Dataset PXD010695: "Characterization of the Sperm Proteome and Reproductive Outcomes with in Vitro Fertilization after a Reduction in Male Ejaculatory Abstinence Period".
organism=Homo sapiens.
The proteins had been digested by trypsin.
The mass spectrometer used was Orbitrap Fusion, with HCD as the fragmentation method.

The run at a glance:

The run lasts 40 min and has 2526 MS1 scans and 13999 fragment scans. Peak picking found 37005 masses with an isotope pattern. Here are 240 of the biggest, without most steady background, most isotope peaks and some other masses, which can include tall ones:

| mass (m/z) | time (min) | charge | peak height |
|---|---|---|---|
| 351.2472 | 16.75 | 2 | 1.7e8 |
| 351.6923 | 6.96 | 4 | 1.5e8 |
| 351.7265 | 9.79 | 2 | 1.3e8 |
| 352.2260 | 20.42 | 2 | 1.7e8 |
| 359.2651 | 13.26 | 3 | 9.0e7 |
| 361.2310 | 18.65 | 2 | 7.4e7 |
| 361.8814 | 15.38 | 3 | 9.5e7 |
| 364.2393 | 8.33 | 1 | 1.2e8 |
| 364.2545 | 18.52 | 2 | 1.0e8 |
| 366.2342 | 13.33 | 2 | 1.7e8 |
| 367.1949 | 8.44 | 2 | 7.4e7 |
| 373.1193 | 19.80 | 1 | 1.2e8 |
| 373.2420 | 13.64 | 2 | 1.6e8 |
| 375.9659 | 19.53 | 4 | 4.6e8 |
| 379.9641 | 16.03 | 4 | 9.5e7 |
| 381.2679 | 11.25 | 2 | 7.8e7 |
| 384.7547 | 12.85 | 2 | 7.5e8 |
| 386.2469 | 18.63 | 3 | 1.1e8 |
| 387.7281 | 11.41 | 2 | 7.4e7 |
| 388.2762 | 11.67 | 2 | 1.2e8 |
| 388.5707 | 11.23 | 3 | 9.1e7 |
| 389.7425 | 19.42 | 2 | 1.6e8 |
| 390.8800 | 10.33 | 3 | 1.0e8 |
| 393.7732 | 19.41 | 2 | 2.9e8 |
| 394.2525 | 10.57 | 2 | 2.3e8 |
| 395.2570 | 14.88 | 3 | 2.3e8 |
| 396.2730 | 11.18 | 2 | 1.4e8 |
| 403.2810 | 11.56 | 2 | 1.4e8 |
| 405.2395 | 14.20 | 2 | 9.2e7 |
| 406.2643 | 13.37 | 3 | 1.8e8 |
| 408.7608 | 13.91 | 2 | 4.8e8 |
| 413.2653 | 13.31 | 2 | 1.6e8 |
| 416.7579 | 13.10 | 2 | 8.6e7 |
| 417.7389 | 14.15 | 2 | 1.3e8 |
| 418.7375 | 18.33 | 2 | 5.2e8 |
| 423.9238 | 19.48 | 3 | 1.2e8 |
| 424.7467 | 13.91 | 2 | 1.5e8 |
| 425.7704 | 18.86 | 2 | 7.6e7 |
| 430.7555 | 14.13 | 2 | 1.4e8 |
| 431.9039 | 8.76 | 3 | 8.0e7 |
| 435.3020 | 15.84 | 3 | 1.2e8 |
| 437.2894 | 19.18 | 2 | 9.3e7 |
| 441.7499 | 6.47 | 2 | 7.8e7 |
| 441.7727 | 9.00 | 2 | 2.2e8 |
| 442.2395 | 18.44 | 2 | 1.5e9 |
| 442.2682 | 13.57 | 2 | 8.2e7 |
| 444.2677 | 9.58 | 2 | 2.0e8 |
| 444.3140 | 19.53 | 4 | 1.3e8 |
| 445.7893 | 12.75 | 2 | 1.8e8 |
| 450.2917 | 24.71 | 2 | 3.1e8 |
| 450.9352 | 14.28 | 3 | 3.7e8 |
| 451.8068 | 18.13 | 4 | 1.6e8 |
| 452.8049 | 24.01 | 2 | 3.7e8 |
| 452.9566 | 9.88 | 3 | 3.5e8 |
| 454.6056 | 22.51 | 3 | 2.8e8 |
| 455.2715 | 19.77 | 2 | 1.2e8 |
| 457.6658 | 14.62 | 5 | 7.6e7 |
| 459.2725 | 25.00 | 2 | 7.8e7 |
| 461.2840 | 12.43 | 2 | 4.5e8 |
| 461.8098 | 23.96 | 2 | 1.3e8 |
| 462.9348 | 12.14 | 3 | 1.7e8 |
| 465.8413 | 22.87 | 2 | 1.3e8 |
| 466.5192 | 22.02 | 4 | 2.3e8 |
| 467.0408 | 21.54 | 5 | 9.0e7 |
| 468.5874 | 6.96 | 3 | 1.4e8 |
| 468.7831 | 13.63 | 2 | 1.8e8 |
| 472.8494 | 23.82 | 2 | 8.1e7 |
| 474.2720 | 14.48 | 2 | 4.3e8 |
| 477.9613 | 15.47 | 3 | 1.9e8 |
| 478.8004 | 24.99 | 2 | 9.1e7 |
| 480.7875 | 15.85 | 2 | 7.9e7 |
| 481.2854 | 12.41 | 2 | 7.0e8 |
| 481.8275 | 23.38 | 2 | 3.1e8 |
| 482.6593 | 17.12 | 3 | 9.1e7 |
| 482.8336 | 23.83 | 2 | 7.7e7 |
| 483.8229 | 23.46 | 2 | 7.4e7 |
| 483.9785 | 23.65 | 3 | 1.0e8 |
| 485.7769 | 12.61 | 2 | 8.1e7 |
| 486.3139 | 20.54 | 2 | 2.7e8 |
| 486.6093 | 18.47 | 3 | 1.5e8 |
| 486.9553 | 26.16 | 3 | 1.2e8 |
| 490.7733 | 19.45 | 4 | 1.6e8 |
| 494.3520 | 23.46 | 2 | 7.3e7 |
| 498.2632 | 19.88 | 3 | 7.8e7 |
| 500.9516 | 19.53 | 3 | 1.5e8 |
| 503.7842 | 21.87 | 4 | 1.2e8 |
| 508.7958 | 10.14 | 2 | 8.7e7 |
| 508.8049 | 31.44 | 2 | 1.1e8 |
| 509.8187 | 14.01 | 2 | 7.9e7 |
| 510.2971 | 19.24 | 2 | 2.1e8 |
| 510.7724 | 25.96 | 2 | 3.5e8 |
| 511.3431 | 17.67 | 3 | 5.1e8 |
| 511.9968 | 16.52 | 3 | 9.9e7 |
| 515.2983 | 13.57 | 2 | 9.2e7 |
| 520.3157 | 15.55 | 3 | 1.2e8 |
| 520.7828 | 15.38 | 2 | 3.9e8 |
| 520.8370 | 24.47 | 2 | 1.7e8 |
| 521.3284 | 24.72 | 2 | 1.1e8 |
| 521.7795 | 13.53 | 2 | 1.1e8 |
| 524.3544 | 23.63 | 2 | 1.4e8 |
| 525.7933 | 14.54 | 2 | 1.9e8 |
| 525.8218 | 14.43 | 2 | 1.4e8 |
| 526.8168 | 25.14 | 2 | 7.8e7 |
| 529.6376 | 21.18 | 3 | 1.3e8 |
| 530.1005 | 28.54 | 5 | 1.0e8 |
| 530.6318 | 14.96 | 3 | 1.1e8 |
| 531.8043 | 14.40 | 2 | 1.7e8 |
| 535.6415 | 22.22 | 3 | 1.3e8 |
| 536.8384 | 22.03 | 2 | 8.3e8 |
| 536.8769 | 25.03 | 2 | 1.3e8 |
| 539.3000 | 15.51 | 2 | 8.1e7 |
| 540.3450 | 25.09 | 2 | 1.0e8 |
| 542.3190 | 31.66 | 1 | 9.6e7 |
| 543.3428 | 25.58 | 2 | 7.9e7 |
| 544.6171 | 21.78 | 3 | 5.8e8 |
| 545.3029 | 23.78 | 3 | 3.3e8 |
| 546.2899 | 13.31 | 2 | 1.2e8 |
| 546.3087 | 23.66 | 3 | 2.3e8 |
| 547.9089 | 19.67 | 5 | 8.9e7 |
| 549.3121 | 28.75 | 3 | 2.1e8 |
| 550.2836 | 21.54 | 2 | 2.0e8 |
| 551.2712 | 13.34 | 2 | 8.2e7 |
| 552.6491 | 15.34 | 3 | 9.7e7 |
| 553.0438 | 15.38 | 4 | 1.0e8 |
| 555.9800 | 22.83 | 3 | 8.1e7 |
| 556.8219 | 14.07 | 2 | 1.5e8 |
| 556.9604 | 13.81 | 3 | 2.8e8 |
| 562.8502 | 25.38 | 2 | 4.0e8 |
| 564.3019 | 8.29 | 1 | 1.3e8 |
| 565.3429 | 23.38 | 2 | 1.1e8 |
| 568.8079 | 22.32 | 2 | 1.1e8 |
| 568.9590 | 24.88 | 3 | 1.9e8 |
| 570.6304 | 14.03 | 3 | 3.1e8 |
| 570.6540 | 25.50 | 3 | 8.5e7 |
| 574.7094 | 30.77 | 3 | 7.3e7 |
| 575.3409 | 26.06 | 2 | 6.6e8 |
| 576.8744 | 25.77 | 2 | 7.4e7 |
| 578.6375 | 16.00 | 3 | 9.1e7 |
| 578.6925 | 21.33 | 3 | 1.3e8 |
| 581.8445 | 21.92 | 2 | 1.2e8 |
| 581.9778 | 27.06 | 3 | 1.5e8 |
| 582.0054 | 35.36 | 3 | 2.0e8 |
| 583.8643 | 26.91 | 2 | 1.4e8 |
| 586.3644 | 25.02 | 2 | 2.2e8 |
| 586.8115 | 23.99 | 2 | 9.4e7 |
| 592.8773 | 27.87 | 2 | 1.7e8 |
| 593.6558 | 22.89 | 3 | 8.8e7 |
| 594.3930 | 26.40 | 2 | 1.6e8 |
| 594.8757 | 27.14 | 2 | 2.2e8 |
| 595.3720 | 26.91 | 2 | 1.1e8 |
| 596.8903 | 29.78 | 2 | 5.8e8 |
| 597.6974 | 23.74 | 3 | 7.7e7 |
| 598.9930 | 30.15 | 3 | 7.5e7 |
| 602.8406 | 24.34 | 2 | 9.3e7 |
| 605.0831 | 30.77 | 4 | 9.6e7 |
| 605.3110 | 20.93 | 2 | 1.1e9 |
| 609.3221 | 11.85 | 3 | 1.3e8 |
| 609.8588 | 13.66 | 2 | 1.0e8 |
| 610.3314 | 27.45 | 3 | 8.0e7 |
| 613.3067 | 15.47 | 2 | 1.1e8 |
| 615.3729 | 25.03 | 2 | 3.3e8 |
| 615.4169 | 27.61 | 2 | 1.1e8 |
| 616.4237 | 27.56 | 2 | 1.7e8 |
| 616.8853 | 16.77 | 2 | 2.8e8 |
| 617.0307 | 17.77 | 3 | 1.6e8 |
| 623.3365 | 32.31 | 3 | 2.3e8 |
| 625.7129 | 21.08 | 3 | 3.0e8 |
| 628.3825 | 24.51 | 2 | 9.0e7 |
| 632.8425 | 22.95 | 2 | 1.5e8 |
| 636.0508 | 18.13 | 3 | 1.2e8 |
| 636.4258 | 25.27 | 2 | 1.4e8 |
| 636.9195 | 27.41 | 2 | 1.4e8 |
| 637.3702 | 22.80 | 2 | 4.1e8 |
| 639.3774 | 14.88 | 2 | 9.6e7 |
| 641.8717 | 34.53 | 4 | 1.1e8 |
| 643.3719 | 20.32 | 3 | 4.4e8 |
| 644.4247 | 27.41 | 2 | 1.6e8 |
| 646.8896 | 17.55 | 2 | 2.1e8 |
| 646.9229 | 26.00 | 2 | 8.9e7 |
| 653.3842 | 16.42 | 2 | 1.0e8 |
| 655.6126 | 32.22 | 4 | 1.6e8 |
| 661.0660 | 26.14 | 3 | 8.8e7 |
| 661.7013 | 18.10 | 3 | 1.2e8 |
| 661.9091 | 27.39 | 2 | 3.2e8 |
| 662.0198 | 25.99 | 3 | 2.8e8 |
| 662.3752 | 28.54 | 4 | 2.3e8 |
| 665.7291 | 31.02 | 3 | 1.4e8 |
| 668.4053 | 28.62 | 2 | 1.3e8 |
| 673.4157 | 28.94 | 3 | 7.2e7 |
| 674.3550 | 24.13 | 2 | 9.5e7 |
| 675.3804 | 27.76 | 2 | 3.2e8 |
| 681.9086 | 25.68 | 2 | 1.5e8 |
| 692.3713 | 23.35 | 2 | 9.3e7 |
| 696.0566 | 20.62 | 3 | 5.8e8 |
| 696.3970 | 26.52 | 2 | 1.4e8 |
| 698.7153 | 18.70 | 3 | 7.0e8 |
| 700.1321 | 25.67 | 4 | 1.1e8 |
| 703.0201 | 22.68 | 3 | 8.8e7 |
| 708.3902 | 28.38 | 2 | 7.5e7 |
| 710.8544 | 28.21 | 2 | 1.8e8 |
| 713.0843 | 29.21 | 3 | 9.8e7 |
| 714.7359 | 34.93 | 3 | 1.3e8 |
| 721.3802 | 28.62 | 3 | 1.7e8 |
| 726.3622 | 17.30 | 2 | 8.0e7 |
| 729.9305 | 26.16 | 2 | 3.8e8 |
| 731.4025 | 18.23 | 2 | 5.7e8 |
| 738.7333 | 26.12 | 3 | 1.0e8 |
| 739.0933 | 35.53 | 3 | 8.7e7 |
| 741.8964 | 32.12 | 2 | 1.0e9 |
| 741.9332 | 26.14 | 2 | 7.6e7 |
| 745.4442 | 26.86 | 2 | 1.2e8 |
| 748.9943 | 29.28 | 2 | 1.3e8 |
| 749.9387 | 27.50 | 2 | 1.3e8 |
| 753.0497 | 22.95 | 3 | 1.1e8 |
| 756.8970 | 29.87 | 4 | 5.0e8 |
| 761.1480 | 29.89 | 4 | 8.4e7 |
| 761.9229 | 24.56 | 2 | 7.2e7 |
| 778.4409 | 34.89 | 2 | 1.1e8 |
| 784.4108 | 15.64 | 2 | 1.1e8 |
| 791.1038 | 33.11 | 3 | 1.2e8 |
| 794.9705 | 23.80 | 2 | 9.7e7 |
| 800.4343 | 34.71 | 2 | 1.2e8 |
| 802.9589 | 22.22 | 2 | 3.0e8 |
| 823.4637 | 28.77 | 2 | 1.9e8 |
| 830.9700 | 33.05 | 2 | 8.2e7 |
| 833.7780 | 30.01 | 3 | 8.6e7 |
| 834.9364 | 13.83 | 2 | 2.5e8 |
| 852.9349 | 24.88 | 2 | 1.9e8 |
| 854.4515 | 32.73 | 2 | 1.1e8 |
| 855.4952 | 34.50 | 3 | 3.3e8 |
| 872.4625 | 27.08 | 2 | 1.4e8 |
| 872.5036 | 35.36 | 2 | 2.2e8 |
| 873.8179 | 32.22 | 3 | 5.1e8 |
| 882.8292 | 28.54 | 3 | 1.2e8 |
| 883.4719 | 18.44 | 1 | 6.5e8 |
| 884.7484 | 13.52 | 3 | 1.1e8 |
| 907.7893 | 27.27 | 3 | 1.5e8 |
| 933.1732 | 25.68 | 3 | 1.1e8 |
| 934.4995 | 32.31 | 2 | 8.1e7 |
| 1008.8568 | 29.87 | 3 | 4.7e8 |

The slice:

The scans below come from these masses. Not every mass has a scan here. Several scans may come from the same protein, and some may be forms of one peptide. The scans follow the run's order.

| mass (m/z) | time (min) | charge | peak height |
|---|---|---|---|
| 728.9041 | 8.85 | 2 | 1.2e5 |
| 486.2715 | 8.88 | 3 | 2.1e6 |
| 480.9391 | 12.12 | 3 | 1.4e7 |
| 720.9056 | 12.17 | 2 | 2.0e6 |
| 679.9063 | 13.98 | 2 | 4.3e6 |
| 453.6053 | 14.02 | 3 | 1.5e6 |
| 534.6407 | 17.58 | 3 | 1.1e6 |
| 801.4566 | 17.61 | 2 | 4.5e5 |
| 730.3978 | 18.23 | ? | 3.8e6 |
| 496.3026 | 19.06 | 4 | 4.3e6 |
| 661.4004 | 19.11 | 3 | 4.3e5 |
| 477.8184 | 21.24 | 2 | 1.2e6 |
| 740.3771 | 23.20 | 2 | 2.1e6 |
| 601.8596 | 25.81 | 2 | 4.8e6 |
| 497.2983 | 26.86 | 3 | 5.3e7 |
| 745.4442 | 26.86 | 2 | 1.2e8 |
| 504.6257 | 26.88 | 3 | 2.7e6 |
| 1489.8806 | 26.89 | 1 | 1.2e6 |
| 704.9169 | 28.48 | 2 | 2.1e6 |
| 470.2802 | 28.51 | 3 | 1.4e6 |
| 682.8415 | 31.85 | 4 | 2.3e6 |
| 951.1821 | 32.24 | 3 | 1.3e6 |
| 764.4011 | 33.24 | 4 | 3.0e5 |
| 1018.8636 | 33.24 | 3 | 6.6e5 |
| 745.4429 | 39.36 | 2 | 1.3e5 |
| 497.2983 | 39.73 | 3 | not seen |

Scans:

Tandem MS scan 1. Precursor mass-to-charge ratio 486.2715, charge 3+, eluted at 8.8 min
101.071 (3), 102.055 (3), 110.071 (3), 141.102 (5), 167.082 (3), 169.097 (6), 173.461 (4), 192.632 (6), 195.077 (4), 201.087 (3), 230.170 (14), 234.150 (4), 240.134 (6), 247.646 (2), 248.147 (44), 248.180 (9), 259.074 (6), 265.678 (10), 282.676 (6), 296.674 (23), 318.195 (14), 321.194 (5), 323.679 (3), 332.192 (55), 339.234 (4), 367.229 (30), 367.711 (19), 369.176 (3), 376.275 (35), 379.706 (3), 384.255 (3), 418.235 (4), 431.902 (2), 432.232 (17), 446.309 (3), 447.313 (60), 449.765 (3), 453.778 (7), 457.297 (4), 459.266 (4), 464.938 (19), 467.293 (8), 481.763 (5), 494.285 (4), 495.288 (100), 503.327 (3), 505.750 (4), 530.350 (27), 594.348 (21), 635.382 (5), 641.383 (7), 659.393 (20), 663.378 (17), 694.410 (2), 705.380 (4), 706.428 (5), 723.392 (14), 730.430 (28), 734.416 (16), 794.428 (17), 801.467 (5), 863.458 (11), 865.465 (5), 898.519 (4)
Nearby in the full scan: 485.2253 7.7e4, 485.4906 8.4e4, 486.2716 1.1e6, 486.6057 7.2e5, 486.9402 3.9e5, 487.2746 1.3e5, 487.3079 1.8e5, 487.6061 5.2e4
Best hit: (+229.16)-HQPAAEM(+15.99)AK(+229.16) (99%)
From: Protein SPMIP9 (SPMIP9, Q96LM6)
Annotated peaks:
495.288,b2
447.313,y2
332.192,b4^2
248.147,b2^2
376.275,y1
367.229,b1
730.430,y5-CH4SO
530.350,y3-CH4SO
296.674,b3^2
594.348,y3
659.393,y4-CH4SO
367.711,b5^2
464.938,parent-CH4SO^3
663.378,b4
432.232,b6^2
794.428,y5
734.416,b5
230.170,cleaved tag
723.392,y4
863.458,b6
467.293,a2
169.097,internal-PA
240.134,internal-PAA
801.467,y6-CH4SO
635.382,a4
481.763,y7^2
865.465,y6
141.102,internal-PA-CO
505.750,b7^2
339.234,a1
705.380,y4-H2O
898.519,y7-CH4SO
369.176,internal-PAAE
110.071,imm H
201.087,internal-AE
101.071,imm Q
323.679,b4-NH3^2
102.055,imm E
449.765,y7-CH4SO^2

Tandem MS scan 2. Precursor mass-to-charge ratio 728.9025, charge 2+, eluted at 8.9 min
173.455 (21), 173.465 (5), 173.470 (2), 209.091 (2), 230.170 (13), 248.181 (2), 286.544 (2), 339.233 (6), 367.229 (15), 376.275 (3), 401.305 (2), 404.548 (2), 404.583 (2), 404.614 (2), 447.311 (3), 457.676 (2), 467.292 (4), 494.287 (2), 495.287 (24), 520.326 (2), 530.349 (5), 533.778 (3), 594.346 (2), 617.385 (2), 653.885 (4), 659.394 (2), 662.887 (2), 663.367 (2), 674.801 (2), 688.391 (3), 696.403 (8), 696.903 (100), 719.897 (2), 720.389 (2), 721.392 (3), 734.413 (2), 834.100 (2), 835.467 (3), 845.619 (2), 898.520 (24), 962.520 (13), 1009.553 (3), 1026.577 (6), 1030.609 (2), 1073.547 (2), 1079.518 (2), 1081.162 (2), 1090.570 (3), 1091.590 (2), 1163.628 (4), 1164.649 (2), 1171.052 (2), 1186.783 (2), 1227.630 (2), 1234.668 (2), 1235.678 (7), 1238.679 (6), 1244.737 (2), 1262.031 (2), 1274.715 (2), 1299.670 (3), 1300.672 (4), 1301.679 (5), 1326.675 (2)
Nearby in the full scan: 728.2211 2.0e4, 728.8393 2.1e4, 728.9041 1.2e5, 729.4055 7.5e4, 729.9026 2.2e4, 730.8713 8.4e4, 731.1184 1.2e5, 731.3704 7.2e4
Same neutral mass as scan 1, in a different charge state and at about the same time. Shared peaks include that scan's b1, b2, b5, y1, y2 and y3.
Best hit: (+229.16)-HQPAAEM(+15.99)AK(+229.16) (99%)
From: Protein SPMIP9 (SPMIP9, Q96LM6)
Annotated peaks:
696.903,parent-CH4SO^2
495.287,b2
898.520,y7-CH4SO
367.229,b1
230.170,cleaved tag
962.520,y7
1026.577,y8-CH4SO
339.233,a1
530.349,y3-CH4SO
467.292,a2
1090.570,y8
447.311,y2
376.275,y1
594.346,y3
734.413,b5
659.394,y4-CH4SO
719.897,parent-H2O^2
1073.547,y8-NH3
720.389,parent-NH3^2

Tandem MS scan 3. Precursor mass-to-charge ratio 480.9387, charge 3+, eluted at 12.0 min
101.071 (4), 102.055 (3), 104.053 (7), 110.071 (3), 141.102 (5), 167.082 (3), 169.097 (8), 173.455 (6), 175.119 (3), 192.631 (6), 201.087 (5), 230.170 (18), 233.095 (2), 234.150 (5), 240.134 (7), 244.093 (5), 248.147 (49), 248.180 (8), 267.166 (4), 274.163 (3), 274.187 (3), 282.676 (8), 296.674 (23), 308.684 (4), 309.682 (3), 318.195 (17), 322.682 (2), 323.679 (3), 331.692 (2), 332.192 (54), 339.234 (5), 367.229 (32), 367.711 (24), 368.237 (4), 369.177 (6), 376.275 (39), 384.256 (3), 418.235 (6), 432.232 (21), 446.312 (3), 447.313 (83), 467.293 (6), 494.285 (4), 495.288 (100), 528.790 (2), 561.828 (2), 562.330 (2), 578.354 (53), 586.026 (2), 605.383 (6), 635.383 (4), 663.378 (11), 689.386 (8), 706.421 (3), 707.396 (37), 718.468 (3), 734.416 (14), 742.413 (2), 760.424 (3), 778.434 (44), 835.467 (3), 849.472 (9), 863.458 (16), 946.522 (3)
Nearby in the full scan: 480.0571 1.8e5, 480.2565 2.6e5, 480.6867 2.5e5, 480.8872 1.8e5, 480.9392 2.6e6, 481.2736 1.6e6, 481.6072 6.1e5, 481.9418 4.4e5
Relative to scan 2, the neutral mass is about 16.00 Da lighter. Shared peaks include scan 2's b1, b2, b5, y1 and y2. Moved by the same mass: scan 2's y3 to 578.354, y7 to 946.522.
Best hit: (+229.16)-HQPAAEMAK(+229.16) (99%)
From: Protein SPMIP9 (SPMIP9, Q96LM6)
Annotated peaks:
495.288,b2
447.313,y2
332.192,b4^2
578.354,y3
248.147,b2^2
778.434,y5
376.275,y1
707.396,y4
367.229,b1
367.711,b5^2
296.674,b3^2
432.232,b6^2
230.170,cleaved tag
863.458,b6
734.416,b5
663.378,b4
849.472,y6
169.097,internal-PA
689.386,y4-H2O
240.134,internal-PAA
104.053,imm M
467.293,a2
369.177,internal-PAAE
141.102,internal-PA-CO
201.087,internal-AE
339.234,a1
635.383,a4
101.071,imm Q
110.071,imm H
102.055,imm E
835.467,a6
760.424,y5-H2O
323.679,b4-NH3^2
706.421,a5
946.522,y7
528.790,y8-H2O^2

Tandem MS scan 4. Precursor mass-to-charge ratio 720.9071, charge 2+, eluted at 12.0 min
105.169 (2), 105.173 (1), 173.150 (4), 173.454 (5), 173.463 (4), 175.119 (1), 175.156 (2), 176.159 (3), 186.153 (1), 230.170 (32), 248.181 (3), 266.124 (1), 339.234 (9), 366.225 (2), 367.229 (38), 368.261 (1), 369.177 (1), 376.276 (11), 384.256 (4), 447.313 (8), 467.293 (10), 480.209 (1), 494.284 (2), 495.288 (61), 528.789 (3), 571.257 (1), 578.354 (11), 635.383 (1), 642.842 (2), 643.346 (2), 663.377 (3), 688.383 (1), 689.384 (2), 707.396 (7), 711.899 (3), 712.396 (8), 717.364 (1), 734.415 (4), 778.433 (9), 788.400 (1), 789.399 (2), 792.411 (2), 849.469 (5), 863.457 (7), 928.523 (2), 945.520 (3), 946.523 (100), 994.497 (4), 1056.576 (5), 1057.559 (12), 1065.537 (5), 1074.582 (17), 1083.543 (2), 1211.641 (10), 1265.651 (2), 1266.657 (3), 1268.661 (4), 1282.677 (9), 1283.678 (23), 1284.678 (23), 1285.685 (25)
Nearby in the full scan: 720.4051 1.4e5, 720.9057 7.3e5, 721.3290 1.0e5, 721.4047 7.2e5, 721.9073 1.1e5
The same neutral mass as scan 3, in a different charge state and at about the same time. The peaks in common include scan 3's b6, y1, y2, y3, y4, y5, y6 and y7.
Best hit: (+229.16)-HQPAAEMAK(+229.16) (99%)
From: Protein SPMIP9 (SPMIP9, Q96LM6)
Annotated peaks:
946.523,y7
495.288,b2
367.229,b1
230.170,cleaved tag
1074.582,y8
1057.559,y8-NH3
578.354,y3
376.276,y1
467.293,a2
339.234,a1
778.433,y5
447.313,y2
712.396,parent-NH3^2
863.457,b6
707.396,y4
849.469,y6
1065.537,b8
1056.576,y8-H2O
734.415,b5
994.497,b7
663.377,b4
528.789,y8-H2O^2
711.899,parent-H2O^2
689.384,y4-H2O
369.177,internal-PAAE
571.257,internal-PAAEMA
635.383,a4

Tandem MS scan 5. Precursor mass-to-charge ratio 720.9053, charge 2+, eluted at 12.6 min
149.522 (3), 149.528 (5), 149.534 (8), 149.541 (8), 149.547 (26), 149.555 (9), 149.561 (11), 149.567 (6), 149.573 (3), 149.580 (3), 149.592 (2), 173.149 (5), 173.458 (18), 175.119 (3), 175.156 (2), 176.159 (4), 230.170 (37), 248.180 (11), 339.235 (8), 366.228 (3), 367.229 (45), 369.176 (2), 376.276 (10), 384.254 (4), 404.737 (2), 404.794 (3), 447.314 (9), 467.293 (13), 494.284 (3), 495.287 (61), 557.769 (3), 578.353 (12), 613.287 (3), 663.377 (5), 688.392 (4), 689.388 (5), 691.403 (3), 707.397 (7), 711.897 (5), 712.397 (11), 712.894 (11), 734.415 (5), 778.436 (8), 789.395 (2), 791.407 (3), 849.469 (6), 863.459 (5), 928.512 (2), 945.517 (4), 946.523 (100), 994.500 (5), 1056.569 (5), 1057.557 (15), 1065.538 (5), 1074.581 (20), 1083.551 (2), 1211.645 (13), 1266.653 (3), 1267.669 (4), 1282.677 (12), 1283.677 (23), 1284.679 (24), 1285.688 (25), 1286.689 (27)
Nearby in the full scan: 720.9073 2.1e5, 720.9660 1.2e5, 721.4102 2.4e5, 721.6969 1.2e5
Same neutral mass as scan 3, in a different charge state. The peaks in common include that scan's b6, y1, y2, y3, y4, y5, y6 and y7.
Best hit: (+229.16)-HQPAAEMAK(+229.16) (99%)
From: Protein SPMIP9 (SPMIP9, Q96LM6)
Annotated peaks:
946.523,y7
495.287,b2
367.229,b1
230.170,cleaved tag
1074.581,y8
1057.557,y8-NH3
467.293,a2
578.353,y3
712.894,parent-NH3^2 M+1
712.397,parent-NH3^2
376.276,y1
447.314,y2
339.235,a1
778.436,y5
707.397,y4
849.469,y6
663.377,b4
863.459,b6
711.897,parent-H2O^2
689.388,y4-H2O
1056.569,y8-H2O
994.500,b7
1065.538,b8
734.415,b5
928.512,y7-H2O
369.176,internal-PAAE

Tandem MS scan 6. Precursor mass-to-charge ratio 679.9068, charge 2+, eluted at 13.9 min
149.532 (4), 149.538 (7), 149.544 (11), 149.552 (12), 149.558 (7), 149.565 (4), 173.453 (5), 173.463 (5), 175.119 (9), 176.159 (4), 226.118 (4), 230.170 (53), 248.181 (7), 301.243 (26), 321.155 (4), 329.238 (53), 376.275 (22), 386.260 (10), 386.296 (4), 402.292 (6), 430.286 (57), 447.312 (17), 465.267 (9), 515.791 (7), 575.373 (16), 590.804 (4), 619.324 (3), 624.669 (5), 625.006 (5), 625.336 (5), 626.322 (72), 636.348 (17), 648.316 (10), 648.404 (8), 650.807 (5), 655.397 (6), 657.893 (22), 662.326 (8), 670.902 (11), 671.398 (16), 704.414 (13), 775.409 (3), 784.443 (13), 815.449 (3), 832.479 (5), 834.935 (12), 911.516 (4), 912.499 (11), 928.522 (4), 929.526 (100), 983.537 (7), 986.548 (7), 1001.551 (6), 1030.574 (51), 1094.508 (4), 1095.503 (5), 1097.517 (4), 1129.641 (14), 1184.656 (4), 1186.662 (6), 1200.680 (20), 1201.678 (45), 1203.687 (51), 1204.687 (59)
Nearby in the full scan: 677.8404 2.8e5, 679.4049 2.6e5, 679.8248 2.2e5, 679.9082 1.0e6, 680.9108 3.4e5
Best hit: (+229.16)-VTPQEQAK(+229.16) (99%)
From: Protein SPMIP9 (SPMIP9, Q96LM6)
Annotated peaks:
929.526,y6
430.286,b2
230.170,cleaved tag
329.238,b1
1030.574,y7
301.243,a1
376.275,y1
447.312,y2
671.398,parent-NH3^2
575.373,y3
784.443,b5
704.414,y4
912.499,b6
670.902,parent-H2O^2
465.267,y6^2
515.791,y7^2
983.537,b7
655.397,b4
402.292,a2
832.479,y5
226.118,internal-PQ
911.516,y6-H2O
815.449,y5-NH3

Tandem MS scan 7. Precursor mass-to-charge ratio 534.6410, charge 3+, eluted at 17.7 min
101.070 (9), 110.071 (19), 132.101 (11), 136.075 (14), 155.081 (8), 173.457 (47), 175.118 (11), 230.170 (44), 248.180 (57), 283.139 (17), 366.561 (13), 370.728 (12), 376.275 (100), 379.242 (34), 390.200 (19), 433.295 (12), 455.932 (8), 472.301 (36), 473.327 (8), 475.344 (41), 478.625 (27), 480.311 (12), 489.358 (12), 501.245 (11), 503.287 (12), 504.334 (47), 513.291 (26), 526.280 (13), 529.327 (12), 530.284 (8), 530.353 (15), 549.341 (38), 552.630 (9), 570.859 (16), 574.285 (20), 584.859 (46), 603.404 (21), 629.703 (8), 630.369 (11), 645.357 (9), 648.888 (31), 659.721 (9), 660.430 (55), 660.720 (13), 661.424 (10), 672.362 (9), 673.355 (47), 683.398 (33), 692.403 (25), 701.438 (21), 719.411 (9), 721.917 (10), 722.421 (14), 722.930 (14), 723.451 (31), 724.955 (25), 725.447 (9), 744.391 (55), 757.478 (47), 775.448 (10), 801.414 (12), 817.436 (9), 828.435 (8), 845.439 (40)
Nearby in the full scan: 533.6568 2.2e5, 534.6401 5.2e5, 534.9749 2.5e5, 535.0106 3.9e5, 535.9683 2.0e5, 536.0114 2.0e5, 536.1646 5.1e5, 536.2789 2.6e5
Best hit: (+229.16)-C(+57.02)PSVATPGQVK(+229.16) (99%)
From: E3 ubiquitin-protein ligase RNF14 (RNF14, Q9UBS8)
Annotated peaks:
376.275,y1
660.430,y4
744.391,b5
673.355,b4
757.478,y5
230.170,cleaved tag
475.344,y2
845.439,b6
379.242,y5^2
603.404,y3
574.285,b3
390.200,b1
283.139,internal-PGQ
370.728,y5-NH3^2
645.357,a4
101.070,imm Q

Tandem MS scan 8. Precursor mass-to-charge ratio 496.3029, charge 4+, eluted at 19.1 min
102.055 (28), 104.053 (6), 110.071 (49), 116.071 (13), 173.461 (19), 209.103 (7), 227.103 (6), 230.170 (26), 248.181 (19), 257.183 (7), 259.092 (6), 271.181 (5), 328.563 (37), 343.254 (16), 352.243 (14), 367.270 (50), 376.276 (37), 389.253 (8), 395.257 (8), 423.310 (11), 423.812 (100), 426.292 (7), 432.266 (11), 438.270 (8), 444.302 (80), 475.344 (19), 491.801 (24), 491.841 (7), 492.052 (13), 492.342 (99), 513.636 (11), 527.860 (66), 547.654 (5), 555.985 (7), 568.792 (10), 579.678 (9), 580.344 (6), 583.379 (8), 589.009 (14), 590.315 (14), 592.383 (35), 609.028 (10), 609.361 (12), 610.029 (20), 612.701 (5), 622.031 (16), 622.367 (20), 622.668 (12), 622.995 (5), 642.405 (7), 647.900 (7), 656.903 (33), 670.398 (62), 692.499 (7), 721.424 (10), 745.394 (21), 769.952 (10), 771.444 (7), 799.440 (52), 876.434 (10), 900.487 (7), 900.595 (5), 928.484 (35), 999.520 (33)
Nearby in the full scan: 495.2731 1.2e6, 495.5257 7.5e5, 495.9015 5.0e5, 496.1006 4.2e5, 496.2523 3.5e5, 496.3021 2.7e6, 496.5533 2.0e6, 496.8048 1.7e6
Best hit: (+229.16)-LTPEEEAHLK(+229.16)K(+229.16) (99%)
From: L-lactate dehydrogenase A-like 6B (LDHAL6B, Q9BYZ2)
Annotated peaks:
423.812,y3^2
492.342,y4^2
444.302,b2
527.860,y5^2
670.398,b4
799.440,b5
367.270,y2^2
110.071,imm H
328.563,y4^3
376.276,y1
592.383,y6^2
928.484,b6
656.903,y7^2
999.520,b7
102.055,imm E
230.170,cleaved tag
491.801,parent-H2O^4
343.254,b1
352.243,y5^3
492.052,parent-H2O^4 M+1
513.636,y9^3
568.792,b8^2
721.424,y8^2
769.952,y9^2
583.379,y6-H2O^2
438.270,y7^3
395.257,y6^3
426.292,b2-H2O
771.444,a5
900.487,a6
209.103,internal-AH
642.405,a4
647.900,y7-H2O^2
227.103,internal-PE
259.092,internal-EE

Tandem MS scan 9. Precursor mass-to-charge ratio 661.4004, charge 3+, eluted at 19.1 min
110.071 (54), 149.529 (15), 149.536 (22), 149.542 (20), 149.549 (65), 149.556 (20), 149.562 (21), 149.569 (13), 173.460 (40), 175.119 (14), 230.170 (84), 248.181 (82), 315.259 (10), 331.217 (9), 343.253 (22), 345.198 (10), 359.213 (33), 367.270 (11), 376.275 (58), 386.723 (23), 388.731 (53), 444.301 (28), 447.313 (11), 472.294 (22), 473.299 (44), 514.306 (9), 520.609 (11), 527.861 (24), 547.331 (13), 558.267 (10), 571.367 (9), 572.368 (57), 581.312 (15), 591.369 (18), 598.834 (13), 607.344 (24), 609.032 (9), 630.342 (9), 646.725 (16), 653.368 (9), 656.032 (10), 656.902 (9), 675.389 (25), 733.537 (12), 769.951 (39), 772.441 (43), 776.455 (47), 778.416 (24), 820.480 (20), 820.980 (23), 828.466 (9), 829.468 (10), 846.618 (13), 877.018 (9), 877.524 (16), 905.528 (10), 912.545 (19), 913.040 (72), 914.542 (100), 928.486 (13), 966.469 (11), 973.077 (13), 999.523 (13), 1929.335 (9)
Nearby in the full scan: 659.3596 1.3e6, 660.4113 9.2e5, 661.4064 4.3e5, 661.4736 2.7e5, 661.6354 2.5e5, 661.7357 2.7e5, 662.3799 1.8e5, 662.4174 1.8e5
Same neutral mass as scan 8, in a different charge state and at about the same time. Shared peaks include that scan's b2, b6, b7, y1, y2^2, y5^2, y7^2 and y9^2.
Best hit: (+229.16)-LTPEEEAHLK(+229.16)K(+229.16) (99%)
From: L-lactate dehydrogenase A-like 6B (LDHAL6B, Q9BYZ2)
Annotated peaks:
230.170,cleaved tag
376.275,y1
110.071,imm H
769.951,y9^2
444.301,b2
527.861,y5^2
820.980,y10^2 M+1
343.253,b1
820.480,y10^2
928.486,b6
846.618,y3
999.523,b7
733.537,y2
367.270,y2^2
315.259,a1
656.902,y7^2

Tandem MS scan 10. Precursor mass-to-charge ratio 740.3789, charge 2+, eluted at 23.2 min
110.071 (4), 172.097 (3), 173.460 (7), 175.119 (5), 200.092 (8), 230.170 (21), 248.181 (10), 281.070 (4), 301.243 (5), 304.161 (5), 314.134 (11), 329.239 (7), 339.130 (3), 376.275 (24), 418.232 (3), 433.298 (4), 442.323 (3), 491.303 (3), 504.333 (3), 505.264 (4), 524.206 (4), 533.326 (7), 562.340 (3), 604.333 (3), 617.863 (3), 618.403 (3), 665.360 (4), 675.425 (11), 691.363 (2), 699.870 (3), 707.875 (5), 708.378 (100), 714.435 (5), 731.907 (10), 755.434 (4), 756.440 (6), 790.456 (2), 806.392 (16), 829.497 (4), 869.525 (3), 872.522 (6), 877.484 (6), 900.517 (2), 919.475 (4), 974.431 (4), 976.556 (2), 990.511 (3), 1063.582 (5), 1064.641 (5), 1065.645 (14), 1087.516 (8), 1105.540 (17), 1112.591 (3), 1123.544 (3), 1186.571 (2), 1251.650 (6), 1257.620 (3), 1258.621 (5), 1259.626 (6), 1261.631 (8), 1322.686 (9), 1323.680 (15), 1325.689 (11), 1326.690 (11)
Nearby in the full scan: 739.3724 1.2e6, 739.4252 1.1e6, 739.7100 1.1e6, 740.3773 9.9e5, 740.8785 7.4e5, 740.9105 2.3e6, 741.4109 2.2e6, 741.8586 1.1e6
Best hit: (+229.16)-VLTGNWM(+15.99)EER (90%)
From: Cilia- and flagella-associated protein 107 (CFAP107, Q8N1D5)
Annotated peaks:
708.378,parent-CH4SO^2
230.170,cleaved tag
1087.516,y9-CH4SO
329.239,b1
872.522,a6
175.119,y1
304.161,y2
301.243,a1
714.435,b5
974.431,y8-CH4SO
442.323,b2
1112.591,b8-CH4SO
900.517,b6
Likely co-fragmented peptide: (+229.16)-GMSVSDLADK(+229.16) (2+, m/z 740.91): y1 376.275, b2 418.232, y2 491.303, b3 505.264, y3 562.340, b4 604.333, y4 675.425, b5 691.363, y5 790.456, b6 806.392, y6 877.484, b7 919.475, y7 976.556, b8 990.511, y8 1063.582, b9 1105.540

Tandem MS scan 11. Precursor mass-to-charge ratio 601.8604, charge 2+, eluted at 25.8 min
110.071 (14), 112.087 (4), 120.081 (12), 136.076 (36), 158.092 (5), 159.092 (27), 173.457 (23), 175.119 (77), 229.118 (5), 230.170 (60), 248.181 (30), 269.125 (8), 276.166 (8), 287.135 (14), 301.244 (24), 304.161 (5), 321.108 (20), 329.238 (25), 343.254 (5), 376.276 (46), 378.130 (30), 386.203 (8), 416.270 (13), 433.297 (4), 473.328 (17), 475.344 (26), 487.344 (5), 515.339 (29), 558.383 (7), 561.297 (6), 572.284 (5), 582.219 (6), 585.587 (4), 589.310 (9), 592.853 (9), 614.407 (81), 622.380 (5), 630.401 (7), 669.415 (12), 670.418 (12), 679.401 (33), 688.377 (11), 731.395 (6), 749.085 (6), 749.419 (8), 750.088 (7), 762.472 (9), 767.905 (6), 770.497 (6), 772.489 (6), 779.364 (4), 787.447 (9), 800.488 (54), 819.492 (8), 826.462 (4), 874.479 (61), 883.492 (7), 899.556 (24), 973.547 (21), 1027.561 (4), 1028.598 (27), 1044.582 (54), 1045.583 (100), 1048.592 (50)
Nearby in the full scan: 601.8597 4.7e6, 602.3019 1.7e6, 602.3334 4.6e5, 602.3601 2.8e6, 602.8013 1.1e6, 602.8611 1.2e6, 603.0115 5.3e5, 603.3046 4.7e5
Best hit: (+229.16)-VSVVWVER (99%)
From: Ral GTPase-activating protein subunit beta (RALGAPB, Q86X10)
Annotated peaks:
614.407,b4
175.119,y1
874.479,y7
230.170,cleaved tag
800.488,b5
515.339,b3
1028.598,b7
159.092,imm W
329.238,b1
899.556,b6
301.244,a1
287.135,y2-NH3
416.270,b2
688.377,y5
787.447,y6
592.853,parent-H2O^2
589.310,y4
386.203,y3-NH3
772.489,a5
487.344,a3
158.092,y1-NH3
572.284,y4-NH3
229.118,internal-VE
304.161,y2
112.087,imm R-NH3

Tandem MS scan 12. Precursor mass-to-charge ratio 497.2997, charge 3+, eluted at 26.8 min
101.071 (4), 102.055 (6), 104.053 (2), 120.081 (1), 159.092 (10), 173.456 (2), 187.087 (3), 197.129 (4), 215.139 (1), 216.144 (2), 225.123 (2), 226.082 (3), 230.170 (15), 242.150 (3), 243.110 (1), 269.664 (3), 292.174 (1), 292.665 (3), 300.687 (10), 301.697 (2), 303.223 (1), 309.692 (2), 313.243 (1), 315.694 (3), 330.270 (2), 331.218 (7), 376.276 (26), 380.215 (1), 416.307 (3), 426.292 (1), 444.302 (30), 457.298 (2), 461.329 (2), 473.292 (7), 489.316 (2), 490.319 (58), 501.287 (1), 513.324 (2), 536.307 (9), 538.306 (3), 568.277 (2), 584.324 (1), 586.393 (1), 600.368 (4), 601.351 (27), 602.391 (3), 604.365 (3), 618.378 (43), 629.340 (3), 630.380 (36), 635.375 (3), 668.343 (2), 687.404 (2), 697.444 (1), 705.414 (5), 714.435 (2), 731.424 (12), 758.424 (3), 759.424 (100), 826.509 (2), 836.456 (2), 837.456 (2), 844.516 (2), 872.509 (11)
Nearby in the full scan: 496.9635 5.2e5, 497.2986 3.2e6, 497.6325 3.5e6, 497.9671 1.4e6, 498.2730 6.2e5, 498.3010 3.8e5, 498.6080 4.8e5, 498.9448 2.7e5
Best hit: (+229.16)-TLWEIQNK(+229.16) (99%)
From: L-lactate dehydrogenase A-like 6B (LDHAL6B, Q9BYZ2)
Annotated peaks:
759.424,b4
490.319,y2
618.378,y3
630.380,b3
444.302,b2
601.351,y3-NH3
376.276,y1
230.170,cleaved tag
872.509,b5
159.092,imm W
331.218,b1
473.292,y2-NH3
102.055,imm E
101.071,imm Q
600.368,y3-H2O
242.150,internal-IQ
416.307,a2
602.391,a3
844.516,a5
309.692,y3^2
714.435,y4-NH3
426.292,b2-H2O
243.110,internal-QN
303.223,a1

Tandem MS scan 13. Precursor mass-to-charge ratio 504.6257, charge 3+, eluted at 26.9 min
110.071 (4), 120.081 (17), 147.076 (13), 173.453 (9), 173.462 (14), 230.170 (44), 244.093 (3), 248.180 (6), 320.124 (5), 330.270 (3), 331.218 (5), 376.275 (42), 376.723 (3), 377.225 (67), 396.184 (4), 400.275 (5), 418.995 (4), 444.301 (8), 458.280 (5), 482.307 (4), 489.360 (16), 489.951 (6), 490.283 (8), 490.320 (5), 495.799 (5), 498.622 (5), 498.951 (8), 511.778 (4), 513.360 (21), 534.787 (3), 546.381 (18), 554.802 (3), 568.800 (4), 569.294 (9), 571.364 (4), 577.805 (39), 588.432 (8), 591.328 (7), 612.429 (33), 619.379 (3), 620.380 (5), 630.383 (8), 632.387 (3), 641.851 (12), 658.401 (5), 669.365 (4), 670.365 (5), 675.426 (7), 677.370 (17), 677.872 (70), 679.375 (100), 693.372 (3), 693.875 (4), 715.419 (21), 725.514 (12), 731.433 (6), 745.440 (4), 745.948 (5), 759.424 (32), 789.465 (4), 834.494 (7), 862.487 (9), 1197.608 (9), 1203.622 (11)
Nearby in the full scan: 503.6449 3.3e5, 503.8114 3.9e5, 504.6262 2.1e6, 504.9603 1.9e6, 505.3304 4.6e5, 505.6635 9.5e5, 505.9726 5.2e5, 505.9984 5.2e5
Best hit: none found

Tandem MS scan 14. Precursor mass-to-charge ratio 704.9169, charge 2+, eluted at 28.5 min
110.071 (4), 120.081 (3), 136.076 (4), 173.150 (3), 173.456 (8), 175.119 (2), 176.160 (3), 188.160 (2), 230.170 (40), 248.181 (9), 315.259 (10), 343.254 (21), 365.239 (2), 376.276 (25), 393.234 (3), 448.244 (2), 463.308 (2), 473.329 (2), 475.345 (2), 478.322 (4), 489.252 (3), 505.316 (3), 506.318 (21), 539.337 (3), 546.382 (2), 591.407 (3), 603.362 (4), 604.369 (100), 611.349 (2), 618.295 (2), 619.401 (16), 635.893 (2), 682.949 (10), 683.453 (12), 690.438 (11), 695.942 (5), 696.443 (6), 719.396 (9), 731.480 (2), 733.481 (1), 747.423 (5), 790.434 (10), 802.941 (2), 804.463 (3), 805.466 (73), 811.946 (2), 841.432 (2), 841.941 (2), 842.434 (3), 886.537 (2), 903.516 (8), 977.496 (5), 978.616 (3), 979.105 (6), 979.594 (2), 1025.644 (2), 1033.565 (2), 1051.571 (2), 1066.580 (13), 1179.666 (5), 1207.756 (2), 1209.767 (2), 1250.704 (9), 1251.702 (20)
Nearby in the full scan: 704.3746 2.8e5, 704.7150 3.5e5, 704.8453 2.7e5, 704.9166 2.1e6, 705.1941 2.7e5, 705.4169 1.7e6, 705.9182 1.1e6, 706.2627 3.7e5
Best hit: (+229.16)-LYLADPMK(+229.16) (99%)
From: Signal recognition particle 9 kDa protein (SRP9, P49458)
Annotated peaks:
604.369,y3
805.466,b5
230.170,cleaved tag
376.276,y1
506.318,b2
343.254,b1
619.401,b3
1066.580,y7
690.438,b4
315.259,a1
790.434,y5
719.396,y4
903.516,y6
136.076,imm Y
478.322,a2
591.407,a3
1033.565,b7

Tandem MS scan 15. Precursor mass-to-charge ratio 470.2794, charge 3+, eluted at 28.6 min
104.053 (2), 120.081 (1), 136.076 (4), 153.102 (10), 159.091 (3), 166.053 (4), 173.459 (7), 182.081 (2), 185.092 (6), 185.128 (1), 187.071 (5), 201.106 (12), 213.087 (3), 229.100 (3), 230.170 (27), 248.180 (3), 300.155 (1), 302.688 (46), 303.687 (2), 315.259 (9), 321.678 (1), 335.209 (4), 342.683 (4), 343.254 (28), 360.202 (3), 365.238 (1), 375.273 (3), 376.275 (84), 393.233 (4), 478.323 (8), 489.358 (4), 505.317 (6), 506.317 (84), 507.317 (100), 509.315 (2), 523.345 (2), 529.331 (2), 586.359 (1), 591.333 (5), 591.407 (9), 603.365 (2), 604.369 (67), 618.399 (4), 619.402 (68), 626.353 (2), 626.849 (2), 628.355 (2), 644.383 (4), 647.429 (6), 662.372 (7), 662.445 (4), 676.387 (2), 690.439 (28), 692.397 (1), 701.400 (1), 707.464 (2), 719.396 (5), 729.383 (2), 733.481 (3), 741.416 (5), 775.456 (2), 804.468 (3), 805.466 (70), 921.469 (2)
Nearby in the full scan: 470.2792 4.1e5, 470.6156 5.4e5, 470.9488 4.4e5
Same neutral mass as scan 14, in a different charge state and at about the same time. The peaks in common include that scan's b1, b2, b3, b4, b5, y1, y3 and y4.
Best hit: (+229.16)-LYLADPMK(+229.16) (99%)
From: Signal recognition particle 9 kDa protein (SRP9, P49458)
Annotated peaks:
507.317,y2
376.275,y1
506.317,b2
805.466,b5
619.402,b3
604.369,y3
302.688,y3^2
690.439,b4
343.254,b1
230.170,cleaved tag
201.106,internal-PM-CO
315.259,a1
591.407,a3
478.323,a2
185.092,internal-DP-CO
719.396,y4
187.071,internal-AD
136.076,imm Y
662.445,a4
213.087,internal-DP
229.100,internal-PM
360.202,y4^2
104.053,imm M
300.155,internal-LAD
586.359,y3-H2O
185.128,internal-LA

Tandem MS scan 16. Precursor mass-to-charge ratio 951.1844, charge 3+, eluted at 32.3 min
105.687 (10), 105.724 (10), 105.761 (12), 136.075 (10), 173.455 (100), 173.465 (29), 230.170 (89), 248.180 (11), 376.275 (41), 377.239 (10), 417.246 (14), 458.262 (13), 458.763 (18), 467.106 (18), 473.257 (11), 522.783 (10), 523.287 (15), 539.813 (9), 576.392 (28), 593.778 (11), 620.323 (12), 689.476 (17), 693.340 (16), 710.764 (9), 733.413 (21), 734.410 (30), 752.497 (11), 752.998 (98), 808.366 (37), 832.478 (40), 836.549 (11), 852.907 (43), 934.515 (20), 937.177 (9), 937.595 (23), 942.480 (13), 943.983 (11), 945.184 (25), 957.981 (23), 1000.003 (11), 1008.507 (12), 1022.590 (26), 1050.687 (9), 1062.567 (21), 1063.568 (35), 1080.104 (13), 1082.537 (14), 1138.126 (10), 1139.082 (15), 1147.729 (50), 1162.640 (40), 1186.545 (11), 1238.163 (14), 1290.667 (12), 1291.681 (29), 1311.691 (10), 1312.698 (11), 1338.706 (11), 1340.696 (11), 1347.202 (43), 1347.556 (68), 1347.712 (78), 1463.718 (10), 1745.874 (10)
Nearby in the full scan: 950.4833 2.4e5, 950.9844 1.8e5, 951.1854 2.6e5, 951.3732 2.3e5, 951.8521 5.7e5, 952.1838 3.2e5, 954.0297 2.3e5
Best hit: (+229.16)-FSNDDSSSYDK(+229.16)PITFLSLK(+229.16) (99%)
From: Ral GTPase-activating protein subunit beta (RALGAPB, Q86X10)
Annotated peaks:
752.998,y9^2
230.170,cleaved tag
1347.556,b10
1147.729,y8
852.907,b11^2
376.275,y1
808.366,b5
576.392,y3
1022.590,y14^2
945.184,parent-H2O^3
937.595,y6
957.981,b13^2
733.413,internal-YDK(+229.16)P
689.476,y4
693.340,b4
1238.163,y18^2
1080.104,y15^2
1008.507,b14^2
836.549,y5
377.239,b1
136.075,imm Y
1050.687,y7

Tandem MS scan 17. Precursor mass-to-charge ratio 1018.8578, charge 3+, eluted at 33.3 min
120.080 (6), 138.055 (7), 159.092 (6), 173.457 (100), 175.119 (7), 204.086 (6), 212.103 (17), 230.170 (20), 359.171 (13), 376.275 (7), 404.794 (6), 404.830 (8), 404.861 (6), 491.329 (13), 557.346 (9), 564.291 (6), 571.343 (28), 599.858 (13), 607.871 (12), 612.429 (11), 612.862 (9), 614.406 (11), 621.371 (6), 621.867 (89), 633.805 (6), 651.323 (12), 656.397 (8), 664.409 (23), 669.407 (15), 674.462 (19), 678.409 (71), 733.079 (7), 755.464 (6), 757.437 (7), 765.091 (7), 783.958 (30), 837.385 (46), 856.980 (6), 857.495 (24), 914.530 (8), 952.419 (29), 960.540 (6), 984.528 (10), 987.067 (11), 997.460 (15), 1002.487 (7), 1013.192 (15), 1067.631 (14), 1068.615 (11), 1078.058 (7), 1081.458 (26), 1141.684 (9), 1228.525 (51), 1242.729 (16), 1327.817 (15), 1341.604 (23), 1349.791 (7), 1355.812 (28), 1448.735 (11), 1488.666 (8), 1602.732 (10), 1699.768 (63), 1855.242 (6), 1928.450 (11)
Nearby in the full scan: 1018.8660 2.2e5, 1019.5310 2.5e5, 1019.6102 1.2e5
Best hit: (+229.16)-SK(+229.16)PPIC(+57.02)TLPNFLFEDGESFGQGR (90%)
From: TBC domain-containing protein kinase-like protein (TBCK, Q8TEA7)
Annotated peaks:
621.867,b7^2
678.409,b8^2
1699.768,y15
1228.525,y11
837.385,y8
783.958,b10^2
952.419,y9
1355.812,b8
571.343,b6^2
1081.458,y10
857.495,b11^2
1341.604,y12
230.170,cleaved tag
674.462,b2
212.103,internal-PN
1242.729,b7
669.407,b8-H2O^2
1327.817,a8
1013.192,parent-NH3^3
491.329,b5^2
359.171,internal-PNF
651.323,y6
1602.732,y14
1141.684,b6
612.862,b7-H2O^2
1488.666,y13
175.119,y1
564.291,y5
120.080,imm F

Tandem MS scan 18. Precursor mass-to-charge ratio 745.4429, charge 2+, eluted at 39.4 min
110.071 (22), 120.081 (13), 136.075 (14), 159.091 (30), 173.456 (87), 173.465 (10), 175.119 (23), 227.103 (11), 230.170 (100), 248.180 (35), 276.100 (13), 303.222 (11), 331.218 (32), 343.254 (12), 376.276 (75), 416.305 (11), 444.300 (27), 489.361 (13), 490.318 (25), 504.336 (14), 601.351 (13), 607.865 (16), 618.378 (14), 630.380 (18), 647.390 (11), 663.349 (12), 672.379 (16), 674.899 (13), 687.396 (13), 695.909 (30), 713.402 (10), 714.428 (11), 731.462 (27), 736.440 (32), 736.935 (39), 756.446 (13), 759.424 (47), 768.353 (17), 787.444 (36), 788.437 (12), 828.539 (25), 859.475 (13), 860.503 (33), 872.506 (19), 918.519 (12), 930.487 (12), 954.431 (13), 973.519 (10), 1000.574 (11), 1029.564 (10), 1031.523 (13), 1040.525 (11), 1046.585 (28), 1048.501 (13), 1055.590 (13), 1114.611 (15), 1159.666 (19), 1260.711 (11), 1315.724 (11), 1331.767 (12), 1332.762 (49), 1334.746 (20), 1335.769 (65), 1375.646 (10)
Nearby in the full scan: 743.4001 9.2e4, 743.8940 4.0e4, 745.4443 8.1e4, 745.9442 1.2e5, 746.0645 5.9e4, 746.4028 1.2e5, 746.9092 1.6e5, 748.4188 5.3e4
Same neutral mass as scan 12, at another charge, but 13 min later. The peaks in common include that scan's b1, b2, b3, b4, b5, y1, y2 and y3.
Best hit: (+229.16)-TLWEIQNK(+229.16) (99%)
From: L-lactate dehydrogenase A-like 6B (LDHAL6B, Q9BYZ2)
Annotated peaks:
230.170,cleaved tag
376.276,y1
759.424,b4
736.935,parent-NH3^2
860.503,y5
331.218,b1
736.440,parent-H2O^2
159.091,imm W
1046.585,y6
731.462,y4
444.300,b2
490.318,y2
872.506,b5
1159.666,y7
630.380,b3
1114.611,b7
618.378,y3
601.351,y3-NH3
303.222,a1
416.305,a2
1000.574,b6
714.428,y4-NH3
1029.564,y6-NH3

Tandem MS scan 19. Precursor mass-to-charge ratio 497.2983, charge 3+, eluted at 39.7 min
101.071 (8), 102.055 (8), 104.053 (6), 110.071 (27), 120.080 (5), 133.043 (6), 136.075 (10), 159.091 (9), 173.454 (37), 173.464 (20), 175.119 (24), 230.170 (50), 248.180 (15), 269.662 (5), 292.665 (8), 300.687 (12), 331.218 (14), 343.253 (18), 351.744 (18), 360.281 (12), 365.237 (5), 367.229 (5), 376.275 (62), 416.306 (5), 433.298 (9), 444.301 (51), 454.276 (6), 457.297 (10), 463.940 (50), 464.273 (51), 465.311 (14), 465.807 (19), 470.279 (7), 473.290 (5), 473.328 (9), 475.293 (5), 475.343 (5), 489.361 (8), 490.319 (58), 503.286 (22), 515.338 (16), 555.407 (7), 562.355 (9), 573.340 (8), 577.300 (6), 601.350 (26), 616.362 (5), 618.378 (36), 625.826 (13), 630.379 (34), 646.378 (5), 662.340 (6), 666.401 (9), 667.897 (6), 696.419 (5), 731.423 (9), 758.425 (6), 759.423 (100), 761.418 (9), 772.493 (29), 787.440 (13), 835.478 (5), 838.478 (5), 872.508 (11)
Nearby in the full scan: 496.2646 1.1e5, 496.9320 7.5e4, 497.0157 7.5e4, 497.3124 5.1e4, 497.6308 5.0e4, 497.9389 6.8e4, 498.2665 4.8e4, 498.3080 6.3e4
Same neutral mass as scan 18, in a different charge state and at about the same time. Shared peaks include that scan's b1, b2, b3, b4, b5, y1, y2 and y3.
Best hit: (+229.16)-TLWEIQNK(+229.16) (99%)
From: L-lactate dehydrogenase A-like 6B (LDHAL6B, Q9BYZ2)
Annotated peaks:
759.423,b4
376.275,y1
490.319,y2
444.301,b2
230.170,cleaved tag
618.378,y3
630.379,b3
601.350,y3-NH3
331.218,b1
872.508,b5
159.091,imm W
101.071,imm Q
102.055,imm E
473.290,y2-NH3
416.306,a2

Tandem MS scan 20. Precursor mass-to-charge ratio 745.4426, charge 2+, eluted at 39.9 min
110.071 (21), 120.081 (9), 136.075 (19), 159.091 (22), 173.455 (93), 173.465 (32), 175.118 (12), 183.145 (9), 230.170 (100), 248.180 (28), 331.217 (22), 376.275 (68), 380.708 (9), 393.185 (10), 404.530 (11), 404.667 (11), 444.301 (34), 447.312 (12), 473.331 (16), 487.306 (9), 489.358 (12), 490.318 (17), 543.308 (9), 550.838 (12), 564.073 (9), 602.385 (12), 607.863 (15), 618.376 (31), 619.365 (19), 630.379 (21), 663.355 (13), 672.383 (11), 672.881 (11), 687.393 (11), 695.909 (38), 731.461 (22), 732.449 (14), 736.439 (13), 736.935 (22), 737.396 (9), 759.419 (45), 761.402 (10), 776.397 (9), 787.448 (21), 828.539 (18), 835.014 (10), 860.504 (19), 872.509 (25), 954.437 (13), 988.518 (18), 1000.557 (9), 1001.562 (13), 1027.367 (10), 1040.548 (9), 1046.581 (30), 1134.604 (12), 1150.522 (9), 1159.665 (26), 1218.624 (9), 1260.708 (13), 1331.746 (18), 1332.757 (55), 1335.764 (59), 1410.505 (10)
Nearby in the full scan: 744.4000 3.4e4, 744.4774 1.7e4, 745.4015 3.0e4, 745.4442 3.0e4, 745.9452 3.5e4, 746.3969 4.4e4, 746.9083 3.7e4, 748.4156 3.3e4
The same precursor as scan 18. The peaks in common include that scan's b6, y1, y2, y3, y4, y5, y6 and y7.
Best hit: (+229.16)-TLWEIQNK(+229.16) (99%)
From: L-lactate dehydrogenase A-like 6B (LDHAL6B, Q9BYZ2)
Annotated peaks:
230.170,cleaved tag
376.275,y1
759.419,b4
444.301,b2
618.376,y3
1046.581,y6
1159.665,y7
872.509,b5
736.935,parent-H2O^2 M+1
331.217,b1
159.091,imm W
731.461,y4
630.379,b3
860.504,y5
490.318,y2
736.439,parent-H2O^2
602.385,a3
1000.557,b6

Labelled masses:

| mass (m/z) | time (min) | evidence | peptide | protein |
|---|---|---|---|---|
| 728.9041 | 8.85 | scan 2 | (+229.16)-HQPAAEM(+15.99)AK(+229.16) | SPMIP9 |
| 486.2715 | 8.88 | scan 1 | (+229.16)-HQPAAEM(+15.99)AK(+229.16) | SPMIP9 |
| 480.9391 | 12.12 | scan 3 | (+229.16)-HQPAAEMAK(+229.16) | SPMIP9 |
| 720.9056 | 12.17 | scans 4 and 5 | (+229.16)-HQPAAEMAK(+229.16) | SPMIP9 |
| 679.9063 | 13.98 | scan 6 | (+229.16)-VTPQEQAK(+229.16) | SPMIP9 |
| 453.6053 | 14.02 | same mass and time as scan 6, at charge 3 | (+229.16)-VTPQEQAK(+229.16) | SPMIP9 |
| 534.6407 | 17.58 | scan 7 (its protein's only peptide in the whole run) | (+229.16)-C(+57.02)PSVATPGQVK(+229.16) | RNF14 (rests on one peptide) |
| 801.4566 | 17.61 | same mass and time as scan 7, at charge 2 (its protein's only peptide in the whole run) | (+229.16)-C(+57.02)PSVATPGQVK(+229.16) | RNF14 (rests on one peptide) |
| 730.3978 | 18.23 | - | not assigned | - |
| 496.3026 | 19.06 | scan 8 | (+229.16)-LTPEEEAHLK(+229.16)K(+229.16) | LDHAL6B |
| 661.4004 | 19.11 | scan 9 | (+229.16)-LTPEEEAHLK(+229.16)K(+229.16) | LDHAL6B |
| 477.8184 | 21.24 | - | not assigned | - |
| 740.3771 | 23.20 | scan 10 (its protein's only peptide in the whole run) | (+229.16)-VLTGNWM(+15.99)EER | CFAP107 (rests on one peptide) |
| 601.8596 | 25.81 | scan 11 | (+229.16)-VSVVWVER | RALGAPB |
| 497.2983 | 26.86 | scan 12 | (+229.16)-TLWEIQNK(+229.16) | LDHAL6B |
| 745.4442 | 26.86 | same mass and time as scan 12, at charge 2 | (+229.16)-TLWEIQNK(+229.16) | LDHAL6B |
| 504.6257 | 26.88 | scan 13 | not assigned | - |
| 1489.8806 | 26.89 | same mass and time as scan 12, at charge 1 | (+229.16)-TLWEIQNK(+229.16) | LDHAL6B |
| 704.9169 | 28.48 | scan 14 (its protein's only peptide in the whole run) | (+229.16)-LYLADPMK(+229.16) | SRP9 (rests on one peptide) |
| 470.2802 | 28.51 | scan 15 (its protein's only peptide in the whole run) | (+229.16)-LYLADPMK(+229.16) | SRP9 (rests on one peptide) |
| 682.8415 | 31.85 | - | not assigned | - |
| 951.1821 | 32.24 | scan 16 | (+229.16)-FSNDDSSSYDK(+229.16)PITFLSLK(+229.16) | RALGAPB |
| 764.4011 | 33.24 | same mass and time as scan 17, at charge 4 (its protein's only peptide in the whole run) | (+229.16)-SK(+229.16)PPIC(+57.02)TLPNFLFEDGESFGQGR | TBCK (rests on one peptide) |
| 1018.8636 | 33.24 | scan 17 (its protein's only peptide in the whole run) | (+229.16)-SK(+229.16)PPIC(+57.02)TLPNFLFEDGESFGQGR | TBCK (rests on one peptide) |
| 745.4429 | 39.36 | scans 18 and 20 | (+229.16)-TLWEIQNK(+229.16) | LDHAL6B |
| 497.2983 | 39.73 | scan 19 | (+229.16)-TLWEIQNK(+229.16) | LDHAL6B |

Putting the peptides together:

- Scans 1, 2, 3, 4, 5 and 6: 2 peptides of Protein SPMIP9 (SPMIP9, Q96LM6). These scans cover residues 36-43 and 140-148 of its 180 residues.
- Scans 8, 9, 12, 18, 19 and 20: 2 peptides of L-lactate dehydrogenase A-like 6B (LDHAL6B, Q9BYZ2). These scans cover residues 357-367 and 371-378 of its 381 residues.
- Scans 11 and 16: 2 peptides of Ral GTPase-activating protein subunit beta (RALGAPB, Q86X10). These scans cover residues 641-659 and 1343-1350 of its 1494 residues.